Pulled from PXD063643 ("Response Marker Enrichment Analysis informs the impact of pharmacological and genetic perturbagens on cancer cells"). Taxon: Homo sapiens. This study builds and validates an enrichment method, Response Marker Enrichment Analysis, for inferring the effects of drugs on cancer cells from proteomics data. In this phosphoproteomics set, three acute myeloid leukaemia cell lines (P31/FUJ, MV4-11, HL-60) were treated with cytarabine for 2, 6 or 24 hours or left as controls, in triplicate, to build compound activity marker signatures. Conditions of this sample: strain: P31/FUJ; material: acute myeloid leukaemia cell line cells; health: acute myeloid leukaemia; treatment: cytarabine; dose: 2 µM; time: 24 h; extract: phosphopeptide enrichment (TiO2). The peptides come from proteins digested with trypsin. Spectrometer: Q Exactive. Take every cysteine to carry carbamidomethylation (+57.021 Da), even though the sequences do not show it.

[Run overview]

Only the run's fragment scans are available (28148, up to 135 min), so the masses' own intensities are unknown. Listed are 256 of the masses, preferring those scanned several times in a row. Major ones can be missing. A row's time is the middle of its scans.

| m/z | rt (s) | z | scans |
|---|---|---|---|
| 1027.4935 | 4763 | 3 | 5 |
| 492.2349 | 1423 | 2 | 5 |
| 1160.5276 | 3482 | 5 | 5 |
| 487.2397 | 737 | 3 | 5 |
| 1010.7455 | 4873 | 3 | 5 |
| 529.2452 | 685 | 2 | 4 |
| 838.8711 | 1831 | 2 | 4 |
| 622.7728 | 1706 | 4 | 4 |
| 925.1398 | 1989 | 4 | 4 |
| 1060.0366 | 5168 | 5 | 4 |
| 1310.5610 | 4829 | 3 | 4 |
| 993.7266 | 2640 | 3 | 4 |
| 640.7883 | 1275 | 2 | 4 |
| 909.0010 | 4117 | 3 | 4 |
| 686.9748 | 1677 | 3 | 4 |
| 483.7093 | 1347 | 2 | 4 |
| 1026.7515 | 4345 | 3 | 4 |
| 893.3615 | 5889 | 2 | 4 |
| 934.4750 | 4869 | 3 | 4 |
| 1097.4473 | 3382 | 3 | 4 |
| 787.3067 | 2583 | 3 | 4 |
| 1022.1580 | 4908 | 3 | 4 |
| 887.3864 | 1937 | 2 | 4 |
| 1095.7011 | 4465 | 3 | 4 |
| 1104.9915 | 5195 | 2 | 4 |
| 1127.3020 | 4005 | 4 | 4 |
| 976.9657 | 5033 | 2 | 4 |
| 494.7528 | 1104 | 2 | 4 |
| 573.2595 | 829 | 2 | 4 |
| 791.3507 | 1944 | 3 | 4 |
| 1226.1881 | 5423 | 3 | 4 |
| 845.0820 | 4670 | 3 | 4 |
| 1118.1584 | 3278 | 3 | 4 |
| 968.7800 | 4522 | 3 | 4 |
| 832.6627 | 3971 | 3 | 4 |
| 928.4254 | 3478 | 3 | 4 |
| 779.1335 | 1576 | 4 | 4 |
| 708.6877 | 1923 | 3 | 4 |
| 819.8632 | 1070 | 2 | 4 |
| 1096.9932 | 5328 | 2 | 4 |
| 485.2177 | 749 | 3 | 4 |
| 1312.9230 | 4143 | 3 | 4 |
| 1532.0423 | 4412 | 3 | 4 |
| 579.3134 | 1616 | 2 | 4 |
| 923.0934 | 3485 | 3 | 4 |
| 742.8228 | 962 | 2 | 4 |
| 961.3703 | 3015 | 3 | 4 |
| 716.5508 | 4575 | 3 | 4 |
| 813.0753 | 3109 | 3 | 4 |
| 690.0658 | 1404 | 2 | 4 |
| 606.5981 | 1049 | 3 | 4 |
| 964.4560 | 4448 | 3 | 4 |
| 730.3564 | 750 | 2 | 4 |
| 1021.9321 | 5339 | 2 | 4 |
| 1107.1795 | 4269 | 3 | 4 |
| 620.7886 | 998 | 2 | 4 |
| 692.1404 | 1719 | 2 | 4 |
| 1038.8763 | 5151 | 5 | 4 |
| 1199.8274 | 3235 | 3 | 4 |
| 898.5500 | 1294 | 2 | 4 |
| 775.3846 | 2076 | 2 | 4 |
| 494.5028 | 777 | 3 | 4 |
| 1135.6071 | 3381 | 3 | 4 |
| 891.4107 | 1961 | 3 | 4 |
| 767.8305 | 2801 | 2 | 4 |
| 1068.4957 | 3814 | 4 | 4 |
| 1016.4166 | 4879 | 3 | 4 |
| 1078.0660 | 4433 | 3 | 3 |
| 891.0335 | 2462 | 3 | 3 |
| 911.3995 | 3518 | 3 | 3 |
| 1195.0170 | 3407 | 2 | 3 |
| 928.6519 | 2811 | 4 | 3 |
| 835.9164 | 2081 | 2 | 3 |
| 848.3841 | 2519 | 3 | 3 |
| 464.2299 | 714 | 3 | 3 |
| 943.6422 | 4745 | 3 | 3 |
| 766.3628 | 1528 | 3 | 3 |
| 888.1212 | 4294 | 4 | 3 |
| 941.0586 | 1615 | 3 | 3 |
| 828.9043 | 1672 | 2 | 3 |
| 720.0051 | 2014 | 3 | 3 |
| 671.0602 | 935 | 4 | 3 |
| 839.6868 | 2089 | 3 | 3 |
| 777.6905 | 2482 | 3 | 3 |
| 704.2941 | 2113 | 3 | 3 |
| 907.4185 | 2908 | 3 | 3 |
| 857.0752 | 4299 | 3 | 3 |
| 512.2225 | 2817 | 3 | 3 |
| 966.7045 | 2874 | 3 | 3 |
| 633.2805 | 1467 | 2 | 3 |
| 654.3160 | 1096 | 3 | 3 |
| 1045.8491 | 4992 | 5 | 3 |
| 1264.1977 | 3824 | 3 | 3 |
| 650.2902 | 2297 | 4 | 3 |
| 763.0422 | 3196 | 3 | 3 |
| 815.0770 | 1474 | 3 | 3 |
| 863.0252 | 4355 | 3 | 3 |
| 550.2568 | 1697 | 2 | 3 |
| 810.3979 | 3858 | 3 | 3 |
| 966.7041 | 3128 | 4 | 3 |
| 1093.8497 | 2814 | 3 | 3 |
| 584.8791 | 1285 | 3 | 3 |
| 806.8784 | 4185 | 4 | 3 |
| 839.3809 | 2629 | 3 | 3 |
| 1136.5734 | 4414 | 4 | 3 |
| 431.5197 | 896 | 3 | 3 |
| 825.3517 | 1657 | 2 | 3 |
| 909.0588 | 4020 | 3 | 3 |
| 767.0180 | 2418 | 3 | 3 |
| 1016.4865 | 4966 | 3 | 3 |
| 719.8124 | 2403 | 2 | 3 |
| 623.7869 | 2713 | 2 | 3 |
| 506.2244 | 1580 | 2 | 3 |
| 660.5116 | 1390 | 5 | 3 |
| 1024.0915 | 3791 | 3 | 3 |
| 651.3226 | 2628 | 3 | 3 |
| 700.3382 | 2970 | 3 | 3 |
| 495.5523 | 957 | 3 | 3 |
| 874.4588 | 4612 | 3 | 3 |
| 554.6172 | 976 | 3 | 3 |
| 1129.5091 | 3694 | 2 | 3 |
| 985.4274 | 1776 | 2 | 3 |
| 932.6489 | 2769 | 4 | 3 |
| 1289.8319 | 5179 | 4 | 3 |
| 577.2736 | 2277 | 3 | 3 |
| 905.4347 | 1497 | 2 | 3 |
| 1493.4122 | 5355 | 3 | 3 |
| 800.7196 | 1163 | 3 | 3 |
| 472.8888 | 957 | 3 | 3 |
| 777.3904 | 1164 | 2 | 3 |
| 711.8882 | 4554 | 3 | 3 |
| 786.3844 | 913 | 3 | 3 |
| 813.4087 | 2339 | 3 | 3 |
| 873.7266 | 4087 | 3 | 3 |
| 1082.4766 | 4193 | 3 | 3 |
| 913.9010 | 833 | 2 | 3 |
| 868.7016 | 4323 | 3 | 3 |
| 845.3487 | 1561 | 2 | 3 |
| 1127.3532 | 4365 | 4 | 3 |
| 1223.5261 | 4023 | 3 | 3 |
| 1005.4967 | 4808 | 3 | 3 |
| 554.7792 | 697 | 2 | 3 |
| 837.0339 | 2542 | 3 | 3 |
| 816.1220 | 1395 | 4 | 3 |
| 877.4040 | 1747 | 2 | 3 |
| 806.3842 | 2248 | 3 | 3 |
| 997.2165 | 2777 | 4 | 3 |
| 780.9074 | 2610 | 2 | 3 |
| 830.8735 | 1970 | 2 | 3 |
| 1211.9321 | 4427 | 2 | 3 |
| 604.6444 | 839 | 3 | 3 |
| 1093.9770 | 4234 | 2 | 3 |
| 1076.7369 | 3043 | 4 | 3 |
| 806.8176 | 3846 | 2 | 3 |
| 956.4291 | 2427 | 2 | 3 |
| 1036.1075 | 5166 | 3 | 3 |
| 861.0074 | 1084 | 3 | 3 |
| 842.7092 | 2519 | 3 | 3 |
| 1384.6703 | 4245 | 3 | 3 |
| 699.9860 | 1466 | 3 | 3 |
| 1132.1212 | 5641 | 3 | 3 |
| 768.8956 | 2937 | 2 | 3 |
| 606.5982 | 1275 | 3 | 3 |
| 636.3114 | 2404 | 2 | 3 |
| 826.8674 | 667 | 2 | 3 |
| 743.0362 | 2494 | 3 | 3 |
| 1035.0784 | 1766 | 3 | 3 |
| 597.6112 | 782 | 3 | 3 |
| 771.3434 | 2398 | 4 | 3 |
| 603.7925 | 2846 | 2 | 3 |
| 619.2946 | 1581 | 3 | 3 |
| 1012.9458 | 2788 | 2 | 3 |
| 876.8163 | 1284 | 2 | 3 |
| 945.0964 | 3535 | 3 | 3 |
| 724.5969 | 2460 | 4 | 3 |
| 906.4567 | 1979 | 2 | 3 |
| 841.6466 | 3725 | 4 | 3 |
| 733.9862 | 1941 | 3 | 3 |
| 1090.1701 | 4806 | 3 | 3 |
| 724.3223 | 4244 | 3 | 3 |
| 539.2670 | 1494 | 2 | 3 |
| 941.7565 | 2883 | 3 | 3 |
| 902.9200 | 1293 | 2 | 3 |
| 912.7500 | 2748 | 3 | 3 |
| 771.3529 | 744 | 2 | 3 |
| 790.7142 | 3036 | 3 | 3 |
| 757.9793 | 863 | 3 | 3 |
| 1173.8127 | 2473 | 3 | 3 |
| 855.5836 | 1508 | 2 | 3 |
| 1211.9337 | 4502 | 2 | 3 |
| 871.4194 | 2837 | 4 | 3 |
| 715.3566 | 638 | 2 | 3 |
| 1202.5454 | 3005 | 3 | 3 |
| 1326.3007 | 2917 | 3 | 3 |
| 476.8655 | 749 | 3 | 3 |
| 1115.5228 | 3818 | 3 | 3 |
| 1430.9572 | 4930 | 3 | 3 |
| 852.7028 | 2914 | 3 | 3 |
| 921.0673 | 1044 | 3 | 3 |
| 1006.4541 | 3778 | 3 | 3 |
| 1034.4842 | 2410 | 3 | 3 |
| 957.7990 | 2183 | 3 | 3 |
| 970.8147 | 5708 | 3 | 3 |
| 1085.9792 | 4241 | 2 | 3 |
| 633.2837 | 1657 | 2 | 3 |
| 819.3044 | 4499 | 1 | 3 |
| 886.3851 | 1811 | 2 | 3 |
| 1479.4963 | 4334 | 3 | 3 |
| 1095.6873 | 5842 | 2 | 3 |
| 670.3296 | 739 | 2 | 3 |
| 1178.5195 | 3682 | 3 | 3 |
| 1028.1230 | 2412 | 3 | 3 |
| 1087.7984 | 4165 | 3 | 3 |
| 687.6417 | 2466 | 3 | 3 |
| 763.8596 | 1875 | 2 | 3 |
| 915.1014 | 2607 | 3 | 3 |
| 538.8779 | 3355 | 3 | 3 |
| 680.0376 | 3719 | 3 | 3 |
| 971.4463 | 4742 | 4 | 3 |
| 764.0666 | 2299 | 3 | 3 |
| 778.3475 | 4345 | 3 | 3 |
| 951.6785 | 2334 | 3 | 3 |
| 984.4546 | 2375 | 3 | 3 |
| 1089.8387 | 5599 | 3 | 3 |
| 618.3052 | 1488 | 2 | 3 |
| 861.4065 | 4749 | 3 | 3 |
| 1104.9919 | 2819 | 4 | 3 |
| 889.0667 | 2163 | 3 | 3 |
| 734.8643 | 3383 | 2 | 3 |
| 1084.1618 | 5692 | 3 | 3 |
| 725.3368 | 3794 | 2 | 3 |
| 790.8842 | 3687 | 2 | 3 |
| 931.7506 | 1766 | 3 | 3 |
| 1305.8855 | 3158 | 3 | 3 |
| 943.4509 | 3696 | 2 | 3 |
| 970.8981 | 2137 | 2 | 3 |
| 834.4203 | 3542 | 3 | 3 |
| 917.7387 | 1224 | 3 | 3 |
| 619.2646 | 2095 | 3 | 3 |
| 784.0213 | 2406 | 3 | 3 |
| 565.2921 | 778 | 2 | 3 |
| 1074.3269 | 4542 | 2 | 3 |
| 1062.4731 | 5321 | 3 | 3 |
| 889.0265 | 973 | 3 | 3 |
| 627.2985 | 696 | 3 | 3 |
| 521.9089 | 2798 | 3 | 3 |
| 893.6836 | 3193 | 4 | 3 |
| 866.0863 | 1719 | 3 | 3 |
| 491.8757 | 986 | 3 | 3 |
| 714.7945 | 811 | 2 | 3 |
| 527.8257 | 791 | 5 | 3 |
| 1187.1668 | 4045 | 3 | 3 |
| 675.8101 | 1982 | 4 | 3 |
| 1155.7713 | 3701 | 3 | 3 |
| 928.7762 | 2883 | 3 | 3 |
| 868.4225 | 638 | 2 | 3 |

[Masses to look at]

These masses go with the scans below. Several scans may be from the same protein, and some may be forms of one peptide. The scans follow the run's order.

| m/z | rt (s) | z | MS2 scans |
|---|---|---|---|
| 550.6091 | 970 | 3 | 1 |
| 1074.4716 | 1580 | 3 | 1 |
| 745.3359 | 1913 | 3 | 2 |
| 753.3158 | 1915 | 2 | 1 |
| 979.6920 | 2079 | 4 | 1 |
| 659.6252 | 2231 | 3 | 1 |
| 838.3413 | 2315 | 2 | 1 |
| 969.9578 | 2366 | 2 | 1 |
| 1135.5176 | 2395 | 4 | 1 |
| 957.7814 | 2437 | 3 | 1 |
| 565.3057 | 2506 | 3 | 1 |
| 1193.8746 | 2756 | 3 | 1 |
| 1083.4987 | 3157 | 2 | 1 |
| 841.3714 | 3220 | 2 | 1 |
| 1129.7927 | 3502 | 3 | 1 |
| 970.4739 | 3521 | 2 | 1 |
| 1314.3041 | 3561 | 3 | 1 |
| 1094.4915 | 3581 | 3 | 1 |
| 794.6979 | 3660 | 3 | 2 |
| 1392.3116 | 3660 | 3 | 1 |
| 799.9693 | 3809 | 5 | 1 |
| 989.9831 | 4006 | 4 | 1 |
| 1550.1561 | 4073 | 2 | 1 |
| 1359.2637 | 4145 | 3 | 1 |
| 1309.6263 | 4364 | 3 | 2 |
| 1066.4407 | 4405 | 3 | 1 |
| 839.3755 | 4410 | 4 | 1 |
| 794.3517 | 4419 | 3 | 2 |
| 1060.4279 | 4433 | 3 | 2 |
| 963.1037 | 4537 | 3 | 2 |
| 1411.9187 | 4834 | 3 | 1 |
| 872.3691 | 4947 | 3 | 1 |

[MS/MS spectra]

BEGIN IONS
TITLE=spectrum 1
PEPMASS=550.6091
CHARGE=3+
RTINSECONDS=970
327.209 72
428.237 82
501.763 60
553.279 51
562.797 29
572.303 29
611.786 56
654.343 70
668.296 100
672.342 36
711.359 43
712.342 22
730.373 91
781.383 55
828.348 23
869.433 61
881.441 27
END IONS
Assigned peaks: y5+ (668.296); y6+ (781.383); y10++ (611.786); b6+ (654.343); b8+ (869.433); y10-H3PO4++ (562.797)
Putative peptide: KVEAPETNIDKT(ph)PK - 90%

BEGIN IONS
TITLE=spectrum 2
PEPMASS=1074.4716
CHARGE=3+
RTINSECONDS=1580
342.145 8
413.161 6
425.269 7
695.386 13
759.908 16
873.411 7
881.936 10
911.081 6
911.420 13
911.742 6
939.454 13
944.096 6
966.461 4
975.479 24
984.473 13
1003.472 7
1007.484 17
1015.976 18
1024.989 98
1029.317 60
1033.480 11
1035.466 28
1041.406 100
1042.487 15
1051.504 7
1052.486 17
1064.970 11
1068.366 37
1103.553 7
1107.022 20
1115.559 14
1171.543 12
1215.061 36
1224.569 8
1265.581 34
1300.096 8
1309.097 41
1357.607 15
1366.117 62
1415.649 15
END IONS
Assigned peaks: y11++ (695.386); y12++ (759.908); y14++ (881.936); y15++ (939.454); y9-NH3+ (1103.553); y17-H3PO4++ (1042.487); y18-H3PO4++ (1107.022); y19-H3PO4++ (1171.543); y20-H3PO4++ (1215.061); y21-H3PO4++ (1265.581); y22-H3PO4++ (1309.097); y23-H3PO4++ (1366.117); y24-H3PO4++ (1415.649)
Putative peptide: EYVNSTSEES(ph)HDEDEIRPVQQQDLHR selected as M+1 - 90%

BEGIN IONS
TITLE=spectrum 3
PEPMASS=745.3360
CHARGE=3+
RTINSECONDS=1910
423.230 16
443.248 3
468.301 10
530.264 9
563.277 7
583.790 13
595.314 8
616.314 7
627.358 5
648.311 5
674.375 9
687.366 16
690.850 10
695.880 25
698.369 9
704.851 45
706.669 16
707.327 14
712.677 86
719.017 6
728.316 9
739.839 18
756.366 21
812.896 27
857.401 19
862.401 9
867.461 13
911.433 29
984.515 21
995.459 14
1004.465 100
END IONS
Assigned peaks: y3+ (423.230); y9++ (583.790); y10++ (648.311); y11++ (704.851); y13++ (812.896); y15-H3PO4++ (911.433); y17-H3PO4++ (1004.465); b7-H3PO4+ (728.316); b15-H3PO4++ (857.401); precursor-H3PO4+++ (712.677)
Putative peptide: KGES(ph)QTDIEITREEDFTR - 75% / KGESQT(ph)DIEITREEDFTR - 15%
Same sequence; the site is what is uncertain.

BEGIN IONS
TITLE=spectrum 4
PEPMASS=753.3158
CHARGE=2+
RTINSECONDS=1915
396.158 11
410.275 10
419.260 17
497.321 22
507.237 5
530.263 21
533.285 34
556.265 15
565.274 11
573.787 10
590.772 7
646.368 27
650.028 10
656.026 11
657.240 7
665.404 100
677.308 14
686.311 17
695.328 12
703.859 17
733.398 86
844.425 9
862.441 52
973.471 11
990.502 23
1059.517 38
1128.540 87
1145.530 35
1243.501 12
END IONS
Assigned peaks: y4+ (533.285); y5+ (646.368); y6+ (733.398); y7+ (862.441); y8+ (990.502); b11+ (1243.501); y7-H2O+ (844.425); y8-NH3+ (973.471); y9-H3PO4+ (1059.517); y9-H3PO4++ (530.263); y10-H3PO4++ (573.787); b11-H3PO4+ (1145.530)
Putative peptide: SSSSS(ph)QESLNRPF - 85% / SSSS(ph)SQESLNRPF - 5%
Same sequence; the site is what is uncertain.

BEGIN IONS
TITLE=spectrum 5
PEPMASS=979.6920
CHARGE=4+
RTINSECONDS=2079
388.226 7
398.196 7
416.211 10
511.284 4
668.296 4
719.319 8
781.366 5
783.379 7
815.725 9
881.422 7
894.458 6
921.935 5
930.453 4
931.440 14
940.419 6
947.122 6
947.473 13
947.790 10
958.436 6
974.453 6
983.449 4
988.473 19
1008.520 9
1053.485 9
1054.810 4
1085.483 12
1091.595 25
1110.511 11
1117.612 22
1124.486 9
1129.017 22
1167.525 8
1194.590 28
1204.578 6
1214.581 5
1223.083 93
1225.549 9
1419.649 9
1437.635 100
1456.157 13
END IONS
Assigned peaks: y8+ (781.366); y9+ (894.458); y12+ (1225.549); y14+ (1437.635); y14++ (719.319); y15++ (783.379); y19++ (988.473); y21++ (1110.511); y23++ (1223.083); y23+++ (815.725); y32+++ (1167.525); b5+ (416.211); y18-NH3++ (931.440); y23-NH3++ (1214.581); b5-H2O+ (398.196); b6-H2O+ (511.284); b18-H3PO4++ (921.935)
Putative peptide: SGSALLQS(ph)QSSTEDPKDEPAELKPDSEDLSSQSSASK - 20% / SGSALLQSQS(ph)STEDPKDEPAELKPDSEDLSSQSSASK - 20% / SGSALLQSQSS(ph)TEDPKDEPAELKPDSEDLSSQSSASK - 20% / SGSALLQSQSST(ph)EDPKDEPAELKPDSEDLSSQSSASK - 10%
Same sequence; the site is what is uncertain.

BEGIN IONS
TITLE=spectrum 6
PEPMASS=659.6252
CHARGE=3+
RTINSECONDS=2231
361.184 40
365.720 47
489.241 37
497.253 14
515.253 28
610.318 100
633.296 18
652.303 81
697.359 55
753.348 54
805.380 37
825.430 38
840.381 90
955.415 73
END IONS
Assigned peaks: y3+ (361.184); y4+ (489.241); y5+ (652.303); y6+ (753.348); y7+ (840.381); y8+ (955.415); y11-H3PO4++ (633.296)
Putative peptide: SQIDVALS(ph)QDSTYQGER - 75% / S(ph)QIDVALSQDSTYQGER - 15%
Same sequence; the site is what is uncertain.

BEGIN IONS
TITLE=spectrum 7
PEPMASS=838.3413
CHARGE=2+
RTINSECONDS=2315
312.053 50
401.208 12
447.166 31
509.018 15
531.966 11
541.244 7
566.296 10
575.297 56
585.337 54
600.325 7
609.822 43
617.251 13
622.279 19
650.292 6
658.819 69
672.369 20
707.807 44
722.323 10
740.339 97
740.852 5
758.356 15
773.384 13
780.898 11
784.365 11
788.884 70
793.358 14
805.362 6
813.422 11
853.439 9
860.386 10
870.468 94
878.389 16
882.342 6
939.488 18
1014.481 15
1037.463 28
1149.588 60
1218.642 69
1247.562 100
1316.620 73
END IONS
Assigned peaks: y5+ (585.337); y6+ (672.369); y8+ (870.468); y9+ (1037.463); y12++ (707.807); y8-NH3+ (853.439); y9-H3PO4+ (939.488); y12-H3PO4+ (1316.620); y12-H3PO4++ (658.819); b5-H3PO4+ (541.244)
Putative peptide: TCPS(ph)LS(ph)PTSPLNNK - 90%

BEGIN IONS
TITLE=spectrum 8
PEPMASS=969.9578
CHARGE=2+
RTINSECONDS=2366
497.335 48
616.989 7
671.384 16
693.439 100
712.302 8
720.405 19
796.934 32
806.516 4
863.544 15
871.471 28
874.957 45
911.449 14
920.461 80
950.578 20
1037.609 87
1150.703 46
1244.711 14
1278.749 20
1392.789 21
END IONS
Assigned peaks: y6+ (693.439); y7+ (806.516); y8+ (863.544); y9+ (950.578); y10+ (1037.609); y11+ (1150.703); y12+ (1278.749); y13+ (1392.789); y15-H3PO4++ (796.934); precursor-H3PO4++ (920.461)
Putative peptide: SCS(ph)MNQLSSGIPVPKPR selected as M+1 - 80% / S(ph)CSMNQLSSGIPVPKPR selected as M+1 - 20%
Same sequence; the site is what is uncertain.

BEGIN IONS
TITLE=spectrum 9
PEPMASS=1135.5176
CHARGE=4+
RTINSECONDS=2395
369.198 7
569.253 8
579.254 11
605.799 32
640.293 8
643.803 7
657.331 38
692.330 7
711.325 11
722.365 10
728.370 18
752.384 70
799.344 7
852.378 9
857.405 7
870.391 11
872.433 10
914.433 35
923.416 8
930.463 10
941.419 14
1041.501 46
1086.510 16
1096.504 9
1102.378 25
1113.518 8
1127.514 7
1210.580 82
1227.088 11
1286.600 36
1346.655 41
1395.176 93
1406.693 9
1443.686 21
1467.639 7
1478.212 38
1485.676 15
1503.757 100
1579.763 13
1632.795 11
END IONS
Assigned peaks: y11+ (1503.757); y11++ (752.384); y26++ (1478.212); b7+ (870.391); b8+ (941.419); b7-H2O+ (852.378); b8-H2O+ (923.416)
Putative peptide: NT(ph)LRAFSAPQN(deam)SESQAHVSGGGDDSSRPTVWYHETLEWLK - 20% / NT(ph)LRAFSAPQNSESQAHVSGGGDDSSRPTVWYHETLEWLK selected as M+1 - 10%
The extra dalton could be deamidation or an isotope peak.

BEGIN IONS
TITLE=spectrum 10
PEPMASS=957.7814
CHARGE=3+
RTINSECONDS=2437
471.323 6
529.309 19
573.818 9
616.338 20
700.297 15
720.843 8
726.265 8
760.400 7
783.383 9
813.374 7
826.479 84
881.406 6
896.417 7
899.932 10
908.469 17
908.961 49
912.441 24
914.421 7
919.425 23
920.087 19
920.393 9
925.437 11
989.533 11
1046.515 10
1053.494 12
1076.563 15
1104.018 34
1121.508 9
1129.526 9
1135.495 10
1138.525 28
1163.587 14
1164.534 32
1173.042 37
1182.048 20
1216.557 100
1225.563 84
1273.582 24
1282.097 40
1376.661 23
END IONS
Assigned peaks: y5+ (700.297); y6+ (813.374); y7+ (912.441); y11++ (720.843); y14++ (896.417); y17++ (1053.494); y18++ (1104.018); y9-NH3+ (1138.525); y20-H3PO4++ (1182.048); y21-H3PO4++ (1225.563); y22-H3PO4++ (1282.097); b16-NH3++ (914.421)
Putative peptide: LPISSS(ph)TSNLHVDREQDVITCYEK - 75% / LPISS(ph)STSNLHVDREQDVITCYEK - 5%
Same sequence; the site is what is uncertain.

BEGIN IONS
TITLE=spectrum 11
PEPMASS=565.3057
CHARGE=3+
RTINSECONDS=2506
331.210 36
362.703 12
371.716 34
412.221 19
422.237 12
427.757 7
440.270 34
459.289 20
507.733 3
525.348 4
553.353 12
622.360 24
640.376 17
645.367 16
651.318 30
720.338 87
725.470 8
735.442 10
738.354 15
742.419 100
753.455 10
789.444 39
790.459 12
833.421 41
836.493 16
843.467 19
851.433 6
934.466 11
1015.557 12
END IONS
Assigned peaks: y4+ (459.289); y5+ (645.367); y6+ (742.419); y6++ (371.716); y7+ (843.467); y7++ (422.237); b5+ (651.318); b6+ (738.354); b7+ (851.433); b6-H3PO4+ (640.376); b6-H2O+ (720.338); b7-H3PO4+ (753.455); b7-H2O+ (833.421); b8-H2O+ (934.466); b8-H3PO4++ (427.757)
Putative peptide: RTS(ph)IISLTPWKPSK - 65% / RT(ph)SIISLTPWKPSK - 35%
Same sequence; the site is what is uncertain.

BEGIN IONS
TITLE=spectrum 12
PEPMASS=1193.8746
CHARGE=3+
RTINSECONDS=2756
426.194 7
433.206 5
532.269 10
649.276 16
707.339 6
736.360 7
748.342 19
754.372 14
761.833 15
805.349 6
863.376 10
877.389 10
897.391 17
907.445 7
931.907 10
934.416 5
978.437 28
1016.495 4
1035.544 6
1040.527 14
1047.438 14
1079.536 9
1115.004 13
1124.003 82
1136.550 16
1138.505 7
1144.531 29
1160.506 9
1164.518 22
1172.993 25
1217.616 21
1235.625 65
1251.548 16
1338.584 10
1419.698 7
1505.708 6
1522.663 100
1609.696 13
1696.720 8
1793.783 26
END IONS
Assigned peaks: y3+ (433.206); y4+ (532.269); y6+ (748.342); y7+ (877.389); y8+ (978.437); y9+ (1164.518); y10+ (1251.548); y11+ (1338.584); y13+ (1522.663); y13++ (761.833); y14+ (1609.696); y14++ (805.349); y15+ (1696.720); y16+ (1793.783); y16++ (897.391); y21++ (1172.993); b8+ (754.372); b11+ (1079.536); b12+ (1136.550); b13+ (1235.625); b15+ (1419.698); y17-H3PO4++ (931.907); y21-H3PO4++ (1124.003); b8-H2O+ (736.360); b13-H2O+ (1217.616); int(PGAAE) (426.194)
Putative peptide: EAKPGAAEPEVGVPSSLS(ph)PSSPSSSWTETDVEER - 90% / EAKPGAAEPEVGVPSS(ph)LSPSSPSSSWTETDVEER - 5%
Same sequence; the site is what is uncertain.

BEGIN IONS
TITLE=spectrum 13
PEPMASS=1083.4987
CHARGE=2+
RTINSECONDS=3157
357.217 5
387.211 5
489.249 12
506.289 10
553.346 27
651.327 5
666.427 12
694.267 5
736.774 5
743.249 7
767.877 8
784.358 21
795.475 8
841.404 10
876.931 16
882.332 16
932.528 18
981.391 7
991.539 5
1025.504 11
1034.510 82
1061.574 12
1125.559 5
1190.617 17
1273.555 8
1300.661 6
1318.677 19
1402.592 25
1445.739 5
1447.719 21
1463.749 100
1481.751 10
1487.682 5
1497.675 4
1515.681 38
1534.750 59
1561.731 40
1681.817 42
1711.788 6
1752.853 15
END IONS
Assigned peaks: y5+ (651.327); b4+ (387.211); b11+ (1273.555); b12+ (1402.592); b13+ (1515.681); b15+ (1711.788); y5-H3PO4+ (553.346); y6-H3PO4+ (666.427); y7-H3PO4+ (795.475); y8-H3PO4+ (932.528); y9-H3PO4+ (1061.574); y10-H3PO4+ (1190.617); y11-H3PO4+ (1318.677); y12-H3PO4+ (1447.719); y13-H3PO4+ (1534.750); y13-H3PO4++ (767.877); y14-H3PO4+ (1681.817); y14-H3PO4++ (841.404); y15-H3PO4+ (1752.853); y15-H3PO4++ (876.931); b13-H2O+ (1497.675); a13+ (1487.682); precursor-H3PO4++ (1034.510)
Putative peptide: MALAFSEQEEHELPVLS(ph)R - 99%

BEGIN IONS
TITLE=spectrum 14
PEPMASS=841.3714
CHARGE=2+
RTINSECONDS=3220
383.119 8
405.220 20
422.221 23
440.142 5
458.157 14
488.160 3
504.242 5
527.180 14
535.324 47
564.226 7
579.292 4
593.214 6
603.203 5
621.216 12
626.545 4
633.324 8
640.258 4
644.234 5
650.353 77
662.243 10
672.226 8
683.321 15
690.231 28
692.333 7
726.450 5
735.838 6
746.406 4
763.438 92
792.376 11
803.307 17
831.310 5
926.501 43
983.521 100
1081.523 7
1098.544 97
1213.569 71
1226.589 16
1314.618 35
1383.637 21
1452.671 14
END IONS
Assigned peaks: y4+ (535.324); y5+ (650.353); y6+ (763.438); y7+ (926.501); y8+ (983.521); y9+ (1098.544); y10+ (1213.569); y11+ (1314.618); y3-NH3+ (405.220); y5-NH3+ (633.324); y6-NH3+ (746.406); y9-NH3+ (1081.523); y12-H3PO4+ (1383.637); y12-H3PO4++ (692.333); y13-H3PO4++ (735.838); precursor-H3PO4++ (792.376); int(DLQF) (504.242)
Putative peptide: LSS(ph)TDDGYIDLQFK - 75% / LS(ph)STDDGYIDLQFK - 25%
Same sequence; the site is what is uncertain.

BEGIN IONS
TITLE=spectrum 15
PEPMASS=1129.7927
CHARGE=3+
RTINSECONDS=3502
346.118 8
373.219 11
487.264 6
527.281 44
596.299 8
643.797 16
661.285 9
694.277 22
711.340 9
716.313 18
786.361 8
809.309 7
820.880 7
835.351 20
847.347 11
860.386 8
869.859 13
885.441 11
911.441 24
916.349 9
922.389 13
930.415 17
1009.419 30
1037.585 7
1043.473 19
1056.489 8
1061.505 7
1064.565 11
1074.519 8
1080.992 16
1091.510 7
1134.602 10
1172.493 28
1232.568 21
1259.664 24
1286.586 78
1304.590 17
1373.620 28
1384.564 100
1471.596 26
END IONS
Assigned peaks: y5+ (527.281); y6+ (694.277); y7+ (809.309); y8+ (922.389); y9+ (1009.419); y10+ (1172.493); y12+ (1384.564); y13+ (1471.596); y15++ (835.351); y6-H3PO4+ (596.299); y9-H3PO4+ (911.441); y12-H3PO4+ (1286.586); y12-H3PO4++ (643.797); y13-H3PO4+ (1373.620); y15-H3PO4++ (786.361); y16-H3PO4++ (869.859); int(PTSPDY) (661.285)
Putative peptide: ALSEEM(ox)ADTLEEGSAS(ph)PTSPDYSLDS(ph)PGPEK selected as M+1 - 70% / ALS(ph)EEM(ox)ADTLEEGSASPTSPDYSLDS(ph)PGPEK selected as M+1 - 10%
Same sequence; the site is what is uncertain.

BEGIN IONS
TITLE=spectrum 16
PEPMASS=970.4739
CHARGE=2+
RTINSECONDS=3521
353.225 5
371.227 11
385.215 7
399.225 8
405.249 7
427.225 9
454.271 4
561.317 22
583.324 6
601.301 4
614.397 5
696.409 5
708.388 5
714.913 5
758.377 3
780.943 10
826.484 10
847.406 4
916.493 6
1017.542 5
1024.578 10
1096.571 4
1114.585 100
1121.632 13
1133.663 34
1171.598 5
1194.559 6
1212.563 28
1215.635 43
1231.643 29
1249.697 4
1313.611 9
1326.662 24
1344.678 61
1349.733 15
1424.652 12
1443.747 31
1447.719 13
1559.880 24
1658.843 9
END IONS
Assigned peaks: y10+ (1212.563); y11+ (1313.611); b4+ (399.225); y4-H3PO4+ (454.271); y5-H3PO4+ (583.324); y6-H3PO4+ (696.409); y8-H3PO4+ (916.493); y9-H3PO4+ (1017.542); y10-H3PO4+ (1114.585); y10-H2O+ (1194.559); y11-H3PO4+ (1215.635); y12-H3PO4+ (1344.678); y12-H2O+ (1424.652); y13-H3PO4+ (1443.747); y15-H2O++ (847.406); a4+ (371.227)
Putative peptide: LDGLVETPTGYIES(ph)LPR - 99%

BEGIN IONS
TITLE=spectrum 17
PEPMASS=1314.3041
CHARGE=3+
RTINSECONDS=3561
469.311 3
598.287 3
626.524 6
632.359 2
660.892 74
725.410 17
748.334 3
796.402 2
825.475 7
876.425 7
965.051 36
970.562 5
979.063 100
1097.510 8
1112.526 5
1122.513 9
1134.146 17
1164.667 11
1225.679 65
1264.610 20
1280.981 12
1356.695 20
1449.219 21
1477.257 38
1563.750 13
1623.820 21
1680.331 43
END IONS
Assigned peaks: y12++ (660.892); y13++ (725.410); y15++ (825.475); y18++ (979.063); y27++ (1449.219); b6+ (598.287); y18-NH3++ (970.562); y26-H2O++ (1356.695); y29-H3PO4++ (1477.257); y33-H3PO4++ (1680.331)
Putative peptide: GPLSQN(deam)GSFGPS(ph)PVSGGECSPPLTVEPPVRPLSATLNR selected as M+1 - 55%

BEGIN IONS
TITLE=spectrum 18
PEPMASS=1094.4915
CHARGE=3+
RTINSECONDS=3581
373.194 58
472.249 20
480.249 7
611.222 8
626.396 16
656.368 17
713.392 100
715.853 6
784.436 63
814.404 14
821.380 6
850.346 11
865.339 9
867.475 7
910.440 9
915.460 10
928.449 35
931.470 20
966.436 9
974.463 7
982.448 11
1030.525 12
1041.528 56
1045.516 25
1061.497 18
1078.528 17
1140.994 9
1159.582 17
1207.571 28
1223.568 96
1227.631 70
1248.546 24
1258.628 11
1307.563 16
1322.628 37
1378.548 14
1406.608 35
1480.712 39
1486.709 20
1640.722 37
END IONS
Assigned peaks: y7+ (814.404); y8+ (928.449); y9+ (1041.528); y11+ (1227.631); y13+ (1486.709); y19++ (1140.994); b3+ (373.194); b4+ (472.249); y8-H2O+ (910.440)
Putative peptide: SVWVWEVDEEDEYECVSVLNSHTQDVK - 90%

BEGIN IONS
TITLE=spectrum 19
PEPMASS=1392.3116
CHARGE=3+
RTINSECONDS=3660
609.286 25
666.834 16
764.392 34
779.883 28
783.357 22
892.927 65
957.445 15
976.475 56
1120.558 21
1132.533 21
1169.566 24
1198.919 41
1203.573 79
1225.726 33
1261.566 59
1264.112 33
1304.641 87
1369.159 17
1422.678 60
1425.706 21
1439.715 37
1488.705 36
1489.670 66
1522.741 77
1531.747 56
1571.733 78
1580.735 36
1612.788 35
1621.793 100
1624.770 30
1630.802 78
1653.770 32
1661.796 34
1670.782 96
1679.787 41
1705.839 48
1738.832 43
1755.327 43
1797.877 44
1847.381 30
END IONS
Assigned peaks: y6+ (764.392); y8+ (976.475); y14+ (1653.770); y21++ (1169.566); y27++ (1488.705); y29++ (1580.735); y31++ (1679.787); y21-H3PO4++ (1120.558); y27-H3PO4++ (1439.715); y29-H3PO4++ (1531.747); y29-H2O++ (1571.733); y31-H3PO4++ (1630.802); y31-H2O++ (1670.782); y33-NH3++ (1755.327)
Putative peptide: LAEAPS(ph)PAPTPSPTPVEDLGPQTSTSPGRLS(ph)PDFAEELR - 35% / LAEAPS(ph)PAPTPSPTPVEDLGPQTSTS(ph)PGRLSPDFAEELR - 10%
Same sequence; the site is what is uncertain.

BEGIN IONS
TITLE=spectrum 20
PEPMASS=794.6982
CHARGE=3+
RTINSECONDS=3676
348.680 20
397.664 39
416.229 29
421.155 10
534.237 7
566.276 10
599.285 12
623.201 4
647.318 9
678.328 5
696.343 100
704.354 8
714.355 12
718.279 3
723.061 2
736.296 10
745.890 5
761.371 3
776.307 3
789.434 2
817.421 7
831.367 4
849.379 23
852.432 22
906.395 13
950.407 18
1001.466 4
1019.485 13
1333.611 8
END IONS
Assigned peaks: y4+ (416.229); y8++ (397.664); y10+ (950.407); b5+ (623.201); b6+ (736.296); b7+ (849.379); b8+ (906.395); b9+ (1019.485); b12+ (1333.611); y7-H3PO4+ (599.285); y8-H3PO4+ (696.343); y8-H2O+ (776.307); y8-H3PO4++ (348.680); y10-H3PO4+ (852.432); b6-H2O+ (718.279); b7-H2O+ (831.367); b9-H2O+ (1001.466); int(PYC) (421.155); int(PYCL) (534.237); int(PYCLL) (647.318)
Putative peptide: SDPYCLLGIEQGVGVPGGS(ph)PGSR - 90%

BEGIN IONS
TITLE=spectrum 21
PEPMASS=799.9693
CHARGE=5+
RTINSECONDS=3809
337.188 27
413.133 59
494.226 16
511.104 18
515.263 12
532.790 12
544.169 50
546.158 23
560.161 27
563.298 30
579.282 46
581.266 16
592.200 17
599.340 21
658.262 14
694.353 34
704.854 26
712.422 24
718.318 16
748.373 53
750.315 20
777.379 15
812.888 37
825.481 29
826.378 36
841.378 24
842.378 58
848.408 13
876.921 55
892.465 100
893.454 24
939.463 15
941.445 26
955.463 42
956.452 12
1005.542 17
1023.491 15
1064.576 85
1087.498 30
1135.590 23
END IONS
Assigned peaks: y10+ (1064.576); y10++ (532.790); y13++ (704.854); y14++ (748.373); y15++ (812.888); y16++ (848.408); y17++ (876.921); y18++ (941.445); b6+ (599.340); b7+ (712.422)
Putative peptide: LLTAAELLLDY(ph)DTGSEEAEEGAESSQEPVAHTVSEPK - 50% / LLTAAELLLDYDTGS(ph)EEAEEGAESSQEPVAHTVSEPK - 25% / LLTAAELLLDYDT(ph)GSEEAEEGAESSQEPVAHTVSEPK - 15%
Same sequence; the site is what is uncertain.

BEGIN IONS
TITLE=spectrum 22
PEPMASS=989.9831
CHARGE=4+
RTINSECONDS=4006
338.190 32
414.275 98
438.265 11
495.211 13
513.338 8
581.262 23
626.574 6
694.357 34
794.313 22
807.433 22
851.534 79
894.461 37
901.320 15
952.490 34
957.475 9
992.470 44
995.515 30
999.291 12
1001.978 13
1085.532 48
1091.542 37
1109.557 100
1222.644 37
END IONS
Assigned peaks: y4+ (581.262); y5+ (694.357); y6+ (807.433); y7+ (894.461); y8+ (995.515); y9+ (1109.557); y10+ (1222.644); b20++ (1085.532); y9-H2O+ (1091.542); b18-H3PO4++ (952.490); b18-H2O++ (992.470)
Putative peptide: GILSLPHQAS(ph)PVSRT(ph)PSLPAVDTSYINTSLIQDYR - 30% / GILS(ph)LPHQAS(ph)PVSRTPSLPAVDTSYINTSLIQDYR - 15% / GILSLPHQAS(ph)PVS(ph)RTPSLPAVDTSYINTSLIQDYR - 15% / GILSLPHQAS(ph)PVSRTPS(ph)LPAVDTSYINTSLIQDYR - 5%
Same sequence; the site is what is uncertain.

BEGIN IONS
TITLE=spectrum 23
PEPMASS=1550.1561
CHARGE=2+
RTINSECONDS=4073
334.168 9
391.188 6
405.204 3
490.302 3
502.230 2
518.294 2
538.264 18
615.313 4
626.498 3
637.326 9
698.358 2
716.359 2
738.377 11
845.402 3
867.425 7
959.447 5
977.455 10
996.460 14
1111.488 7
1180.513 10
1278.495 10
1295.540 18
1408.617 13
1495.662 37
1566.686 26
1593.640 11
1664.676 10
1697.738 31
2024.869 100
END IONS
Assigned peaks: y3+ (391.188); y4+ (538.264); y5+ (637.326); y6+ (738.377); y7+ (867.425); y8+ (996.460); y9+ (1111.488); y10+ (1278.495); y13+ (1593.640); y14+ (1664.676); b5+ (518.294); b9+ (977.455); y10-H3PO4+ (1180.513); y11-H3PO4+ (1295.540); y12-H3PO4+ (1408.617); y13-H3PO4+ (1495.662); y14-H3PO4+ (1566.686); y15-H3PO4+ (1697.738); y18-H3PO4+ (2024.869); b6-NH3+ (615.313); b7-NH3+ (716.359); b8-NH3+ (845.402); b9-H2O+ (959.447); a5+ (490.302)
Putative peptide: YGLLANTEDPTEMASLDS(ph)DEETVFESR - 99%

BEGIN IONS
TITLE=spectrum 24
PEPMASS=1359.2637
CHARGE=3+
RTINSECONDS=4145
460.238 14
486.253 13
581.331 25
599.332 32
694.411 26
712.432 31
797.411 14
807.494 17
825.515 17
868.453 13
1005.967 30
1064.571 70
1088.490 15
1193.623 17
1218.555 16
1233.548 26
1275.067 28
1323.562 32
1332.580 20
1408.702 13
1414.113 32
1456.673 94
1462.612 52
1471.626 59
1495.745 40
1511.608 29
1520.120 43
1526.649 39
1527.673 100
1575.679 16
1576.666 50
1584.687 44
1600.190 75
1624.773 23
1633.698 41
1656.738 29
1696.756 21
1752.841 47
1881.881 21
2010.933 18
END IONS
Assigned peaks: y4+ (460.238); y7+ (797.411); y8+ (868.453); y10+ (1064.571); y11+ (1193.623); y13+ (1408.702); y14+ (1495.745); y15+ (1624.773); y17+ (1752.841); y18+ (1881.881); y19+ (2010.933); y19++ (1005.967); b6+ (599.332); b7+ (712.432); b8+ (825.515); y24-H3PO4++ (1233.548); y30-H3PO4++ (1633.698); b6-H2O+ (581.331); b7-H2O+ (694.411); b8-H2O+ (807.494)
Putative peptide: LLTAAELLLDY(ph)DTGS(ph)EEAEEGAESSQEPVAHTVSEPK - 55% / LLTAAELLLDYDT(ph)GS(ph)EEAEEGAESSQEPVAHTVSEPK - 30%
Same sequence; the site is what is uncertain.

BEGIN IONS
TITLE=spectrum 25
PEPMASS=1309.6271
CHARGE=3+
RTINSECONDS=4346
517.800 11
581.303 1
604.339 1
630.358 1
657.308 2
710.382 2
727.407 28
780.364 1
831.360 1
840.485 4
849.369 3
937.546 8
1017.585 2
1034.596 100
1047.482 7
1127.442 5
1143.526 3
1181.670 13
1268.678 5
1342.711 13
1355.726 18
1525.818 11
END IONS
Assigned peaks: y7+ (630.358); y8+ (727.407); y9+ (840.485); y10+ (937.546); y11+ (1034.596); y11++ (517.800); y12+ (1181.670); y13+ (1268.678); y14+ (1355.726); y16+ (1525.818); b7+ (780.364); y8-NH3+ (710.382); y11-NH3+ (1017.585); y27-H3PO4++ (1342.711); b8-H3PO4+ (849.369); b10-H3PO4+ (1047.482); b10-H2O+ (1127.442)
Putative peptide: FTSSQTQS(ph)PTPPKPPS(ph)PSFELGLSSFPPLPGAAGNLK - 25% / FTSSQTQSPT(ph)PPKPPS(ph)PSFELGLSSFPPLPGAAGNLK - 10% / FTSSQTQS(ph)PT(ph)PPKPPSPSFELGLSSFPPLPGAAGNLK - 5% / FTS(ph)SQTQSPTPPKPPS(ph)PSFELGLSSFPPLPGAAGNLK - 5%
Same sequence; the site is what is uncertain.

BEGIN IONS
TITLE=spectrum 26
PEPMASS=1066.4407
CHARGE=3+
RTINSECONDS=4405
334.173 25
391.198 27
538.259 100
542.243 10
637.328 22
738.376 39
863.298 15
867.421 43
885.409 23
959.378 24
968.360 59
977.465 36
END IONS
Assigned peaks: y3+ (391.198); y4+ (538.259); y5+ (637.328); y6+ (738.376); y7+ (867.421); b3+ (334.173); b9+ (977.465)
Putative peptide: YGLLANTEDPTEM(ox)AS(ph)LDS(ph)DEETVFESR selected as M+2 - 65% / YGLLANTEDPT(ph)EM(ox)ASLDS(ph)DEETVFESR selected as M+2 - 10% / YGLLANTEDPT(ph)EM(ox)AS(ph)LDSDEETVFESR selected as M+2 - 5%
Same sequence; the site is what is uncertain.

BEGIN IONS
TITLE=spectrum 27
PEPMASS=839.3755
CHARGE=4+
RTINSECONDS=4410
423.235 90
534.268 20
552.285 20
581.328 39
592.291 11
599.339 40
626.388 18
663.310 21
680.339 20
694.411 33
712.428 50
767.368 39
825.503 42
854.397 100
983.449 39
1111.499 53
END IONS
Assigned peaks: y4+ (423.235); y5+ (552.285); y6+ (680.339); y7+ (767.368); y8+ (854.397); y9+ (983.449); y11+ (1111.499); b6+ (599.339); b7+ (712.428); b8+ (825.503); y5-H2O+ (534.268); y6-NH3+ (663.310); b6-H2O+ (581.328); b7-H2O+ (694.411)
Putative peptide: LLTAAELLLDYDTGS(ph)EEAEEGAESSQEPVAH - 50% / LLTAAELLLDYDT(ph)GSEEAEEGAESSQEPVAH - 25% / LLTAAELLLDY(ph)DTGSEEAEEGAESSQEPVAH - 10%
Same sequence; the site is what is uncertain.

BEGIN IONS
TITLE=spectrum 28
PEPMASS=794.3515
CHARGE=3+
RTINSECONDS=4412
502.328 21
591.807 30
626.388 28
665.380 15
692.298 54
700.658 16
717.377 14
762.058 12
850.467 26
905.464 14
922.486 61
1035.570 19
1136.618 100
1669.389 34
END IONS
Assigned peaks: y4+ (502.328); y5+ (665.380); y7+ (922.486); y8+ (1035.570); y9+ (1136.618); y7-NH3+ (905.464)
Putative peptide: SMDSSDLS(ph)DGAVTLQEYLELK - 25% / SMDS(ph)SDLSDGAVTLQEYLELK - 25% / SMDSS(ph)DLSDGAVTLQEYLELK - 20% / S(ph)MDSSDLSDGAVTLQEYLELK - 15%
Same sequence; the site is what is uncertain.

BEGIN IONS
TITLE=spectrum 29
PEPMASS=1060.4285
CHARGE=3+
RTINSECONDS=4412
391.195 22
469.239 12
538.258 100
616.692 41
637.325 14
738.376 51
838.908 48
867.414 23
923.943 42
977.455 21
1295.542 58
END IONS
Against scan 23, the neutral mass is about 79.97 Da heavier. Shared peaks include scan 23's b9+, y3+, y4+, y5+, y6+ and y7+.
Assigned peaks: y3+ (391.195); y4+ (538.258); y5+ (637.325); y6+ (738.376); y7+ (867.414); b9+ (977.455); y11-H3PO4+ (1295.542)
Putative peptide: YGLLANTEDPTEMAS(ph)LDS(ph)DEETVFESR - 65% / YGLLANTEDPT(ph)EMASLDS(ph)DEETVFESR - 20%
Same sequence; the site is what is uncertain.

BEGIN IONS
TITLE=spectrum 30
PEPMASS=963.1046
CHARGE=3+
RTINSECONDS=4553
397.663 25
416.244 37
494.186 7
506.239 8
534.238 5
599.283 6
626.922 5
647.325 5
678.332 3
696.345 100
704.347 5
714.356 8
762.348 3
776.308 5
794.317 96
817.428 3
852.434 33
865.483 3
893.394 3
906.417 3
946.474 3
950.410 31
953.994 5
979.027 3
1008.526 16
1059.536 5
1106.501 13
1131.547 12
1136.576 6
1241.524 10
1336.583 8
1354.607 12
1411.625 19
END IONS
Against scan 20, this peptide measures about 505.22 Da heavier. Shared peaks include that scan's y8++ and y10+. Shifted by that mass: scan 20's b6+ to 1241.524 (b11+ here), b7+ to 1354.607 (b12+ here), b8+ to 1411.625 (b13+ here).
Assigned peaks: y8+ (794.317); y8++ (397.663); y9+ (893.394); y10+ (950.410); y12+ (1106.501); b11+ (1241.524); b12+ (1354.607); b13+ (1411.625); y7-H3PO4+ (599.283); y8-H3PO4+ (696.345); y8-H2O+ (776.308); y10-H3PO4+ (852.434); y12-H3PO4+ (1008.526); y13-H3PO4+ (1136.576); b12-H2O+ (1336.583); int(PYCL) (534.238); int(PYCLL) (647.325); int(PYCLLG) (704.347)
Putative peptide: DVSGFSDPYCLLGIEQGVGVPGGS(ph)PGSR - 70% / DVSGFSDPYCLLGIEQGVGVPGGSPGS(ph)R - 15%
Same sequence; the site is what is uncertain.

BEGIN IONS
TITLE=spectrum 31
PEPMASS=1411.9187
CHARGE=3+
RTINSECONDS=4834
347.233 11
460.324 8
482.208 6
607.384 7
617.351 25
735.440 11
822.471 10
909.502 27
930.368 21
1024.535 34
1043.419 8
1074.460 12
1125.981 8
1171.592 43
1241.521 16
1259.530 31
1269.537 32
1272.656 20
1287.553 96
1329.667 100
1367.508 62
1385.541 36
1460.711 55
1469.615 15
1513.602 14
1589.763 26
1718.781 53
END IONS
Assigned peaks: y3+ (347.233); y5+ (607.384); y7+ (735.440); y8+ (822.471); y9+ (909.502); y10+ (1024.535); y11+ (1171.592); y12+ (1272.656); y13+ (1329.667); y14+ (1460.711); y15+ (1589.763); y16+ (1718.781); b13+ (1385.541); b13-H3PO4+ (1287.553); b13-H2O+ (1367.508); b17-H3PO4++ (930.368)
Putative peptide: SGSGS(ph)IDDDRDSLPEWCLEDAEEEMGTFDSSGAFLSLK selected as M+1 - 40% / SGS(ph)GSIDDDRDSLPEWCLEDAEEEMGTFDSSGAFLSLK selected as M+1 - 30% / S(ph)GSGSIDDDRDSLPEWCLEDAEEEMGTFDSSGAFLSLK selected as M+1 - 15%
Same sequence; the site is what is uncertain.

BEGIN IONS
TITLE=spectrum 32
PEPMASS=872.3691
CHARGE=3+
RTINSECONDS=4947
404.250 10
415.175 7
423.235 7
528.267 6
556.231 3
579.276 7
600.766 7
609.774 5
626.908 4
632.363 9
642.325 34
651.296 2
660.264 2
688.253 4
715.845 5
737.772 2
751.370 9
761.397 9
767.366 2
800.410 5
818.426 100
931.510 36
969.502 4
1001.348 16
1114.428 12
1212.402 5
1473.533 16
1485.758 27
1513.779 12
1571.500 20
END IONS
Assigned peaks: y4+ (404.250); y6+ (632.363); y7+ (761.397); y8+ (818.426); y9+ (931.510); b6+ (688.253); b10+ (1212.402); b13+ (1571.500); y8-H2O+ (800.410); b9-H3PO4+ (1001.348); b10-H3PO4+ (1114.428); b13-H3PO4+ (1473.533); a6+ (660.264)
Putative peptide: AADEDWDS(ph)ELEDDLLGEDLLSGK - 90%

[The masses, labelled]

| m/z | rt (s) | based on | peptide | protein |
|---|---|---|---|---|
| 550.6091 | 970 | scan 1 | KVEAPETNIDKT(ph)PK | ZC3H11A |
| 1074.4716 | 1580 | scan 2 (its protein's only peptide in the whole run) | EYVNSTSEES(ph)HDEDEIRPVQQQDLHR selected as M+1 | ATAD1 (rests on one peptide) |
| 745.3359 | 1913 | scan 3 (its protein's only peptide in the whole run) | KGES(ph)QTDIEITREEDFTR (site uncertain) | CCT3 (rests on one peptide) |
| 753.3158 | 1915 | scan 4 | SSSSS(ph)QESLNRPF (site uncertain) | CLASP2 |
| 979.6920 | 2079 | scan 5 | SGSALLQS(ph)QSSTEDPKDEPAELKPDSEDLSSQSSASK (only a guess) | RNF20, if the peptide is right |
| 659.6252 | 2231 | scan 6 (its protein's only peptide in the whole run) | SQIDVALS(ph)QDSTYQGER (site uncertain) | UPF1 (rests on one peptide) |
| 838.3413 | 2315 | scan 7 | TCPS(ph)LS(ph)PTSPLNNK | PIAS1 |
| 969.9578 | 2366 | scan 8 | SCS(ph)MNQLSSGIPVPKPR selected as M+1 (site uncertain) | STIM2 |
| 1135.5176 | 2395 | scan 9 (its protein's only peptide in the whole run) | NT(ph)LRAFSAPQN(deam)SESQAHVSGGGDDSSRPTVWYHETLEWLK (only a guess) | MSH6, if the peptide is right (rests on one peptide) |
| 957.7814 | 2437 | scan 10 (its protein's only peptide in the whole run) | LPISSS(ph)TSNLHVDREQDVITCYEK (site uncertain) | TTC7B (rests on one peptide) |
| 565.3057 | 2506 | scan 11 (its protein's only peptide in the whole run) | RTS(ph)IISLTPWKPSK (site uncertain) | EVI2B (rests on one peptide) |
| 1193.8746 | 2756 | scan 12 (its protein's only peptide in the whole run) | EAKPGAAEPEVGVPSSLS(ph)PSSPSSSWTETDVEER (site uncertain) | PDE12 (rests on one peptide) |
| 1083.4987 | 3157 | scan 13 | MALAFSEQEEHELPVLS(ph)R | SASH3 |
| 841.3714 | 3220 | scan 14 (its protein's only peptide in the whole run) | LSS(ph)TDDGYIDLQFK (site uncertain) | TMEM230 (rests on one peptide) |
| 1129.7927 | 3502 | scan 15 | ALSEEM(ox)ADTLEEGSAS(ph)PTSPDYSLDS(ph)PGPEK selected as M+1 (uncertain) | SASH3, if the peptide is right |
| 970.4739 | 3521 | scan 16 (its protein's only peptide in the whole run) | LDGLVETPTGYIES(ph)LPR | NAP1L1 (rests on one peptide) |
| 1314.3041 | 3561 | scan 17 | GPLSQN(deam)GSFGPS(ph)PVSGGECSPPLTVEPPVRPLSATLNR selected as M+1 (uncertain) | MIA3, if the peptide is right |
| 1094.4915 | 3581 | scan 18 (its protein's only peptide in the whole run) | SVWVWEVDEEDEYECVSVLNSHTQDVK | CIAO1 (rests on one peptide) |
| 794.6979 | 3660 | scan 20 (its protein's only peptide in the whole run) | SDPYCLLGIEQGVGVPGGS(ph)PGSR | UNC13D (rests on one peptide) |
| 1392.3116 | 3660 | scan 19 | LAEAPS(ph)PAPTPSPTPVEDLGPQTSTSPGRLS(ph)PDFAEELR (only a guess) | a variant or close relative of SCRIB, if the peptide is right |
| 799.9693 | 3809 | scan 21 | LLTAAELLLDY(ph)DTGSEEAEEGAESSQEPVAHTVSEPK (site uncertain) | SASH3 |
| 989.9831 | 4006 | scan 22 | GILSLPHQAS(ph)PVSRT(ph)PSLPAVDTSYINTSLIQDYR (only a guess) | PIAS1, if the peptide is right |
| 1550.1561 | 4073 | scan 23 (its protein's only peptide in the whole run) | YGLLANTEDPTEMASLDS(ph)DEETVFESR | FAM174C (rests on one peptide) |
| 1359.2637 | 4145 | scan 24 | LLTAAELLLDY(ph)DTGS(ph)EEAEEGAESSQEPVAHTVSEPK (site uncertain) | SASH3 |
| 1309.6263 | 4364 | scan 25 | FTSSQTQS(ph)PTPPKPPS(ph)PSFELGLSSFPPLPGAAGNLK (only a guess) | LARP4B, if the peptide is right |
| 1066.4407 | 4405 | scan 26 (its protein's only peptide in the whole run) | YGLLANTEDPTEM(ox)AS(ph)LDS(ph)DEETVFESR selected as M+2 (uncertain) | FAM174C, if the peptide is right (rests on one peptide) |
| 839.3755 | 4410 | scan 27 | LLTAAELLLDYDTGS(ph)EEAEEGAESSQEPVAH (site uncertain) | SASH3 |
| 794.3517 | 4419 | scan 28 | SMDSSDLS(ph)DGAVTLQEYLELK (site uncertain) | GIT1 |
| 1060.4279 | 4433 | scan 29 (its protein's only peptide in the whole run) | YGLLANTEDPTEMAS(ph)LDS(ph)DEETVFESR (site uncertain) | FAM174C (rests on one peptide) |
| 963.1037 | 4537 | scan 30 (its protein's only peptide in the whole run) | DVSGFSDPYCLLGIEQGVGVPGGS(ph)PGSR (site uncertain) | UNC13D (rests on one peptide) |
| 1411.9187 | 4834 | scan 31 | SGSGS(ph)IDDDRDSLPEWCLEDAEEEMGTFDSSGAFLSLK selected as M+1 (site uncertain) | GIGYF2 |
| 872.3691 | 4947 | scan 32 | AADEDWDS(ph)ELEDDLLGEDLLSGK | RBM33 |

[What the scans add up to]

- Scans 13, 21, 24 and 27: 3 peptides of SAM and SH3 domain-containing protein 3 (SASH3, O75995). These scans cover residues 126-143 and 306-342 of its 380 residues. Scan 15 may belong here too.
- Scans 20 and 30: 2 peptides of Protein unc-13 homolog D (UNC13D, Q70J99). These scans cover residues 127-154 of its 1090 residues.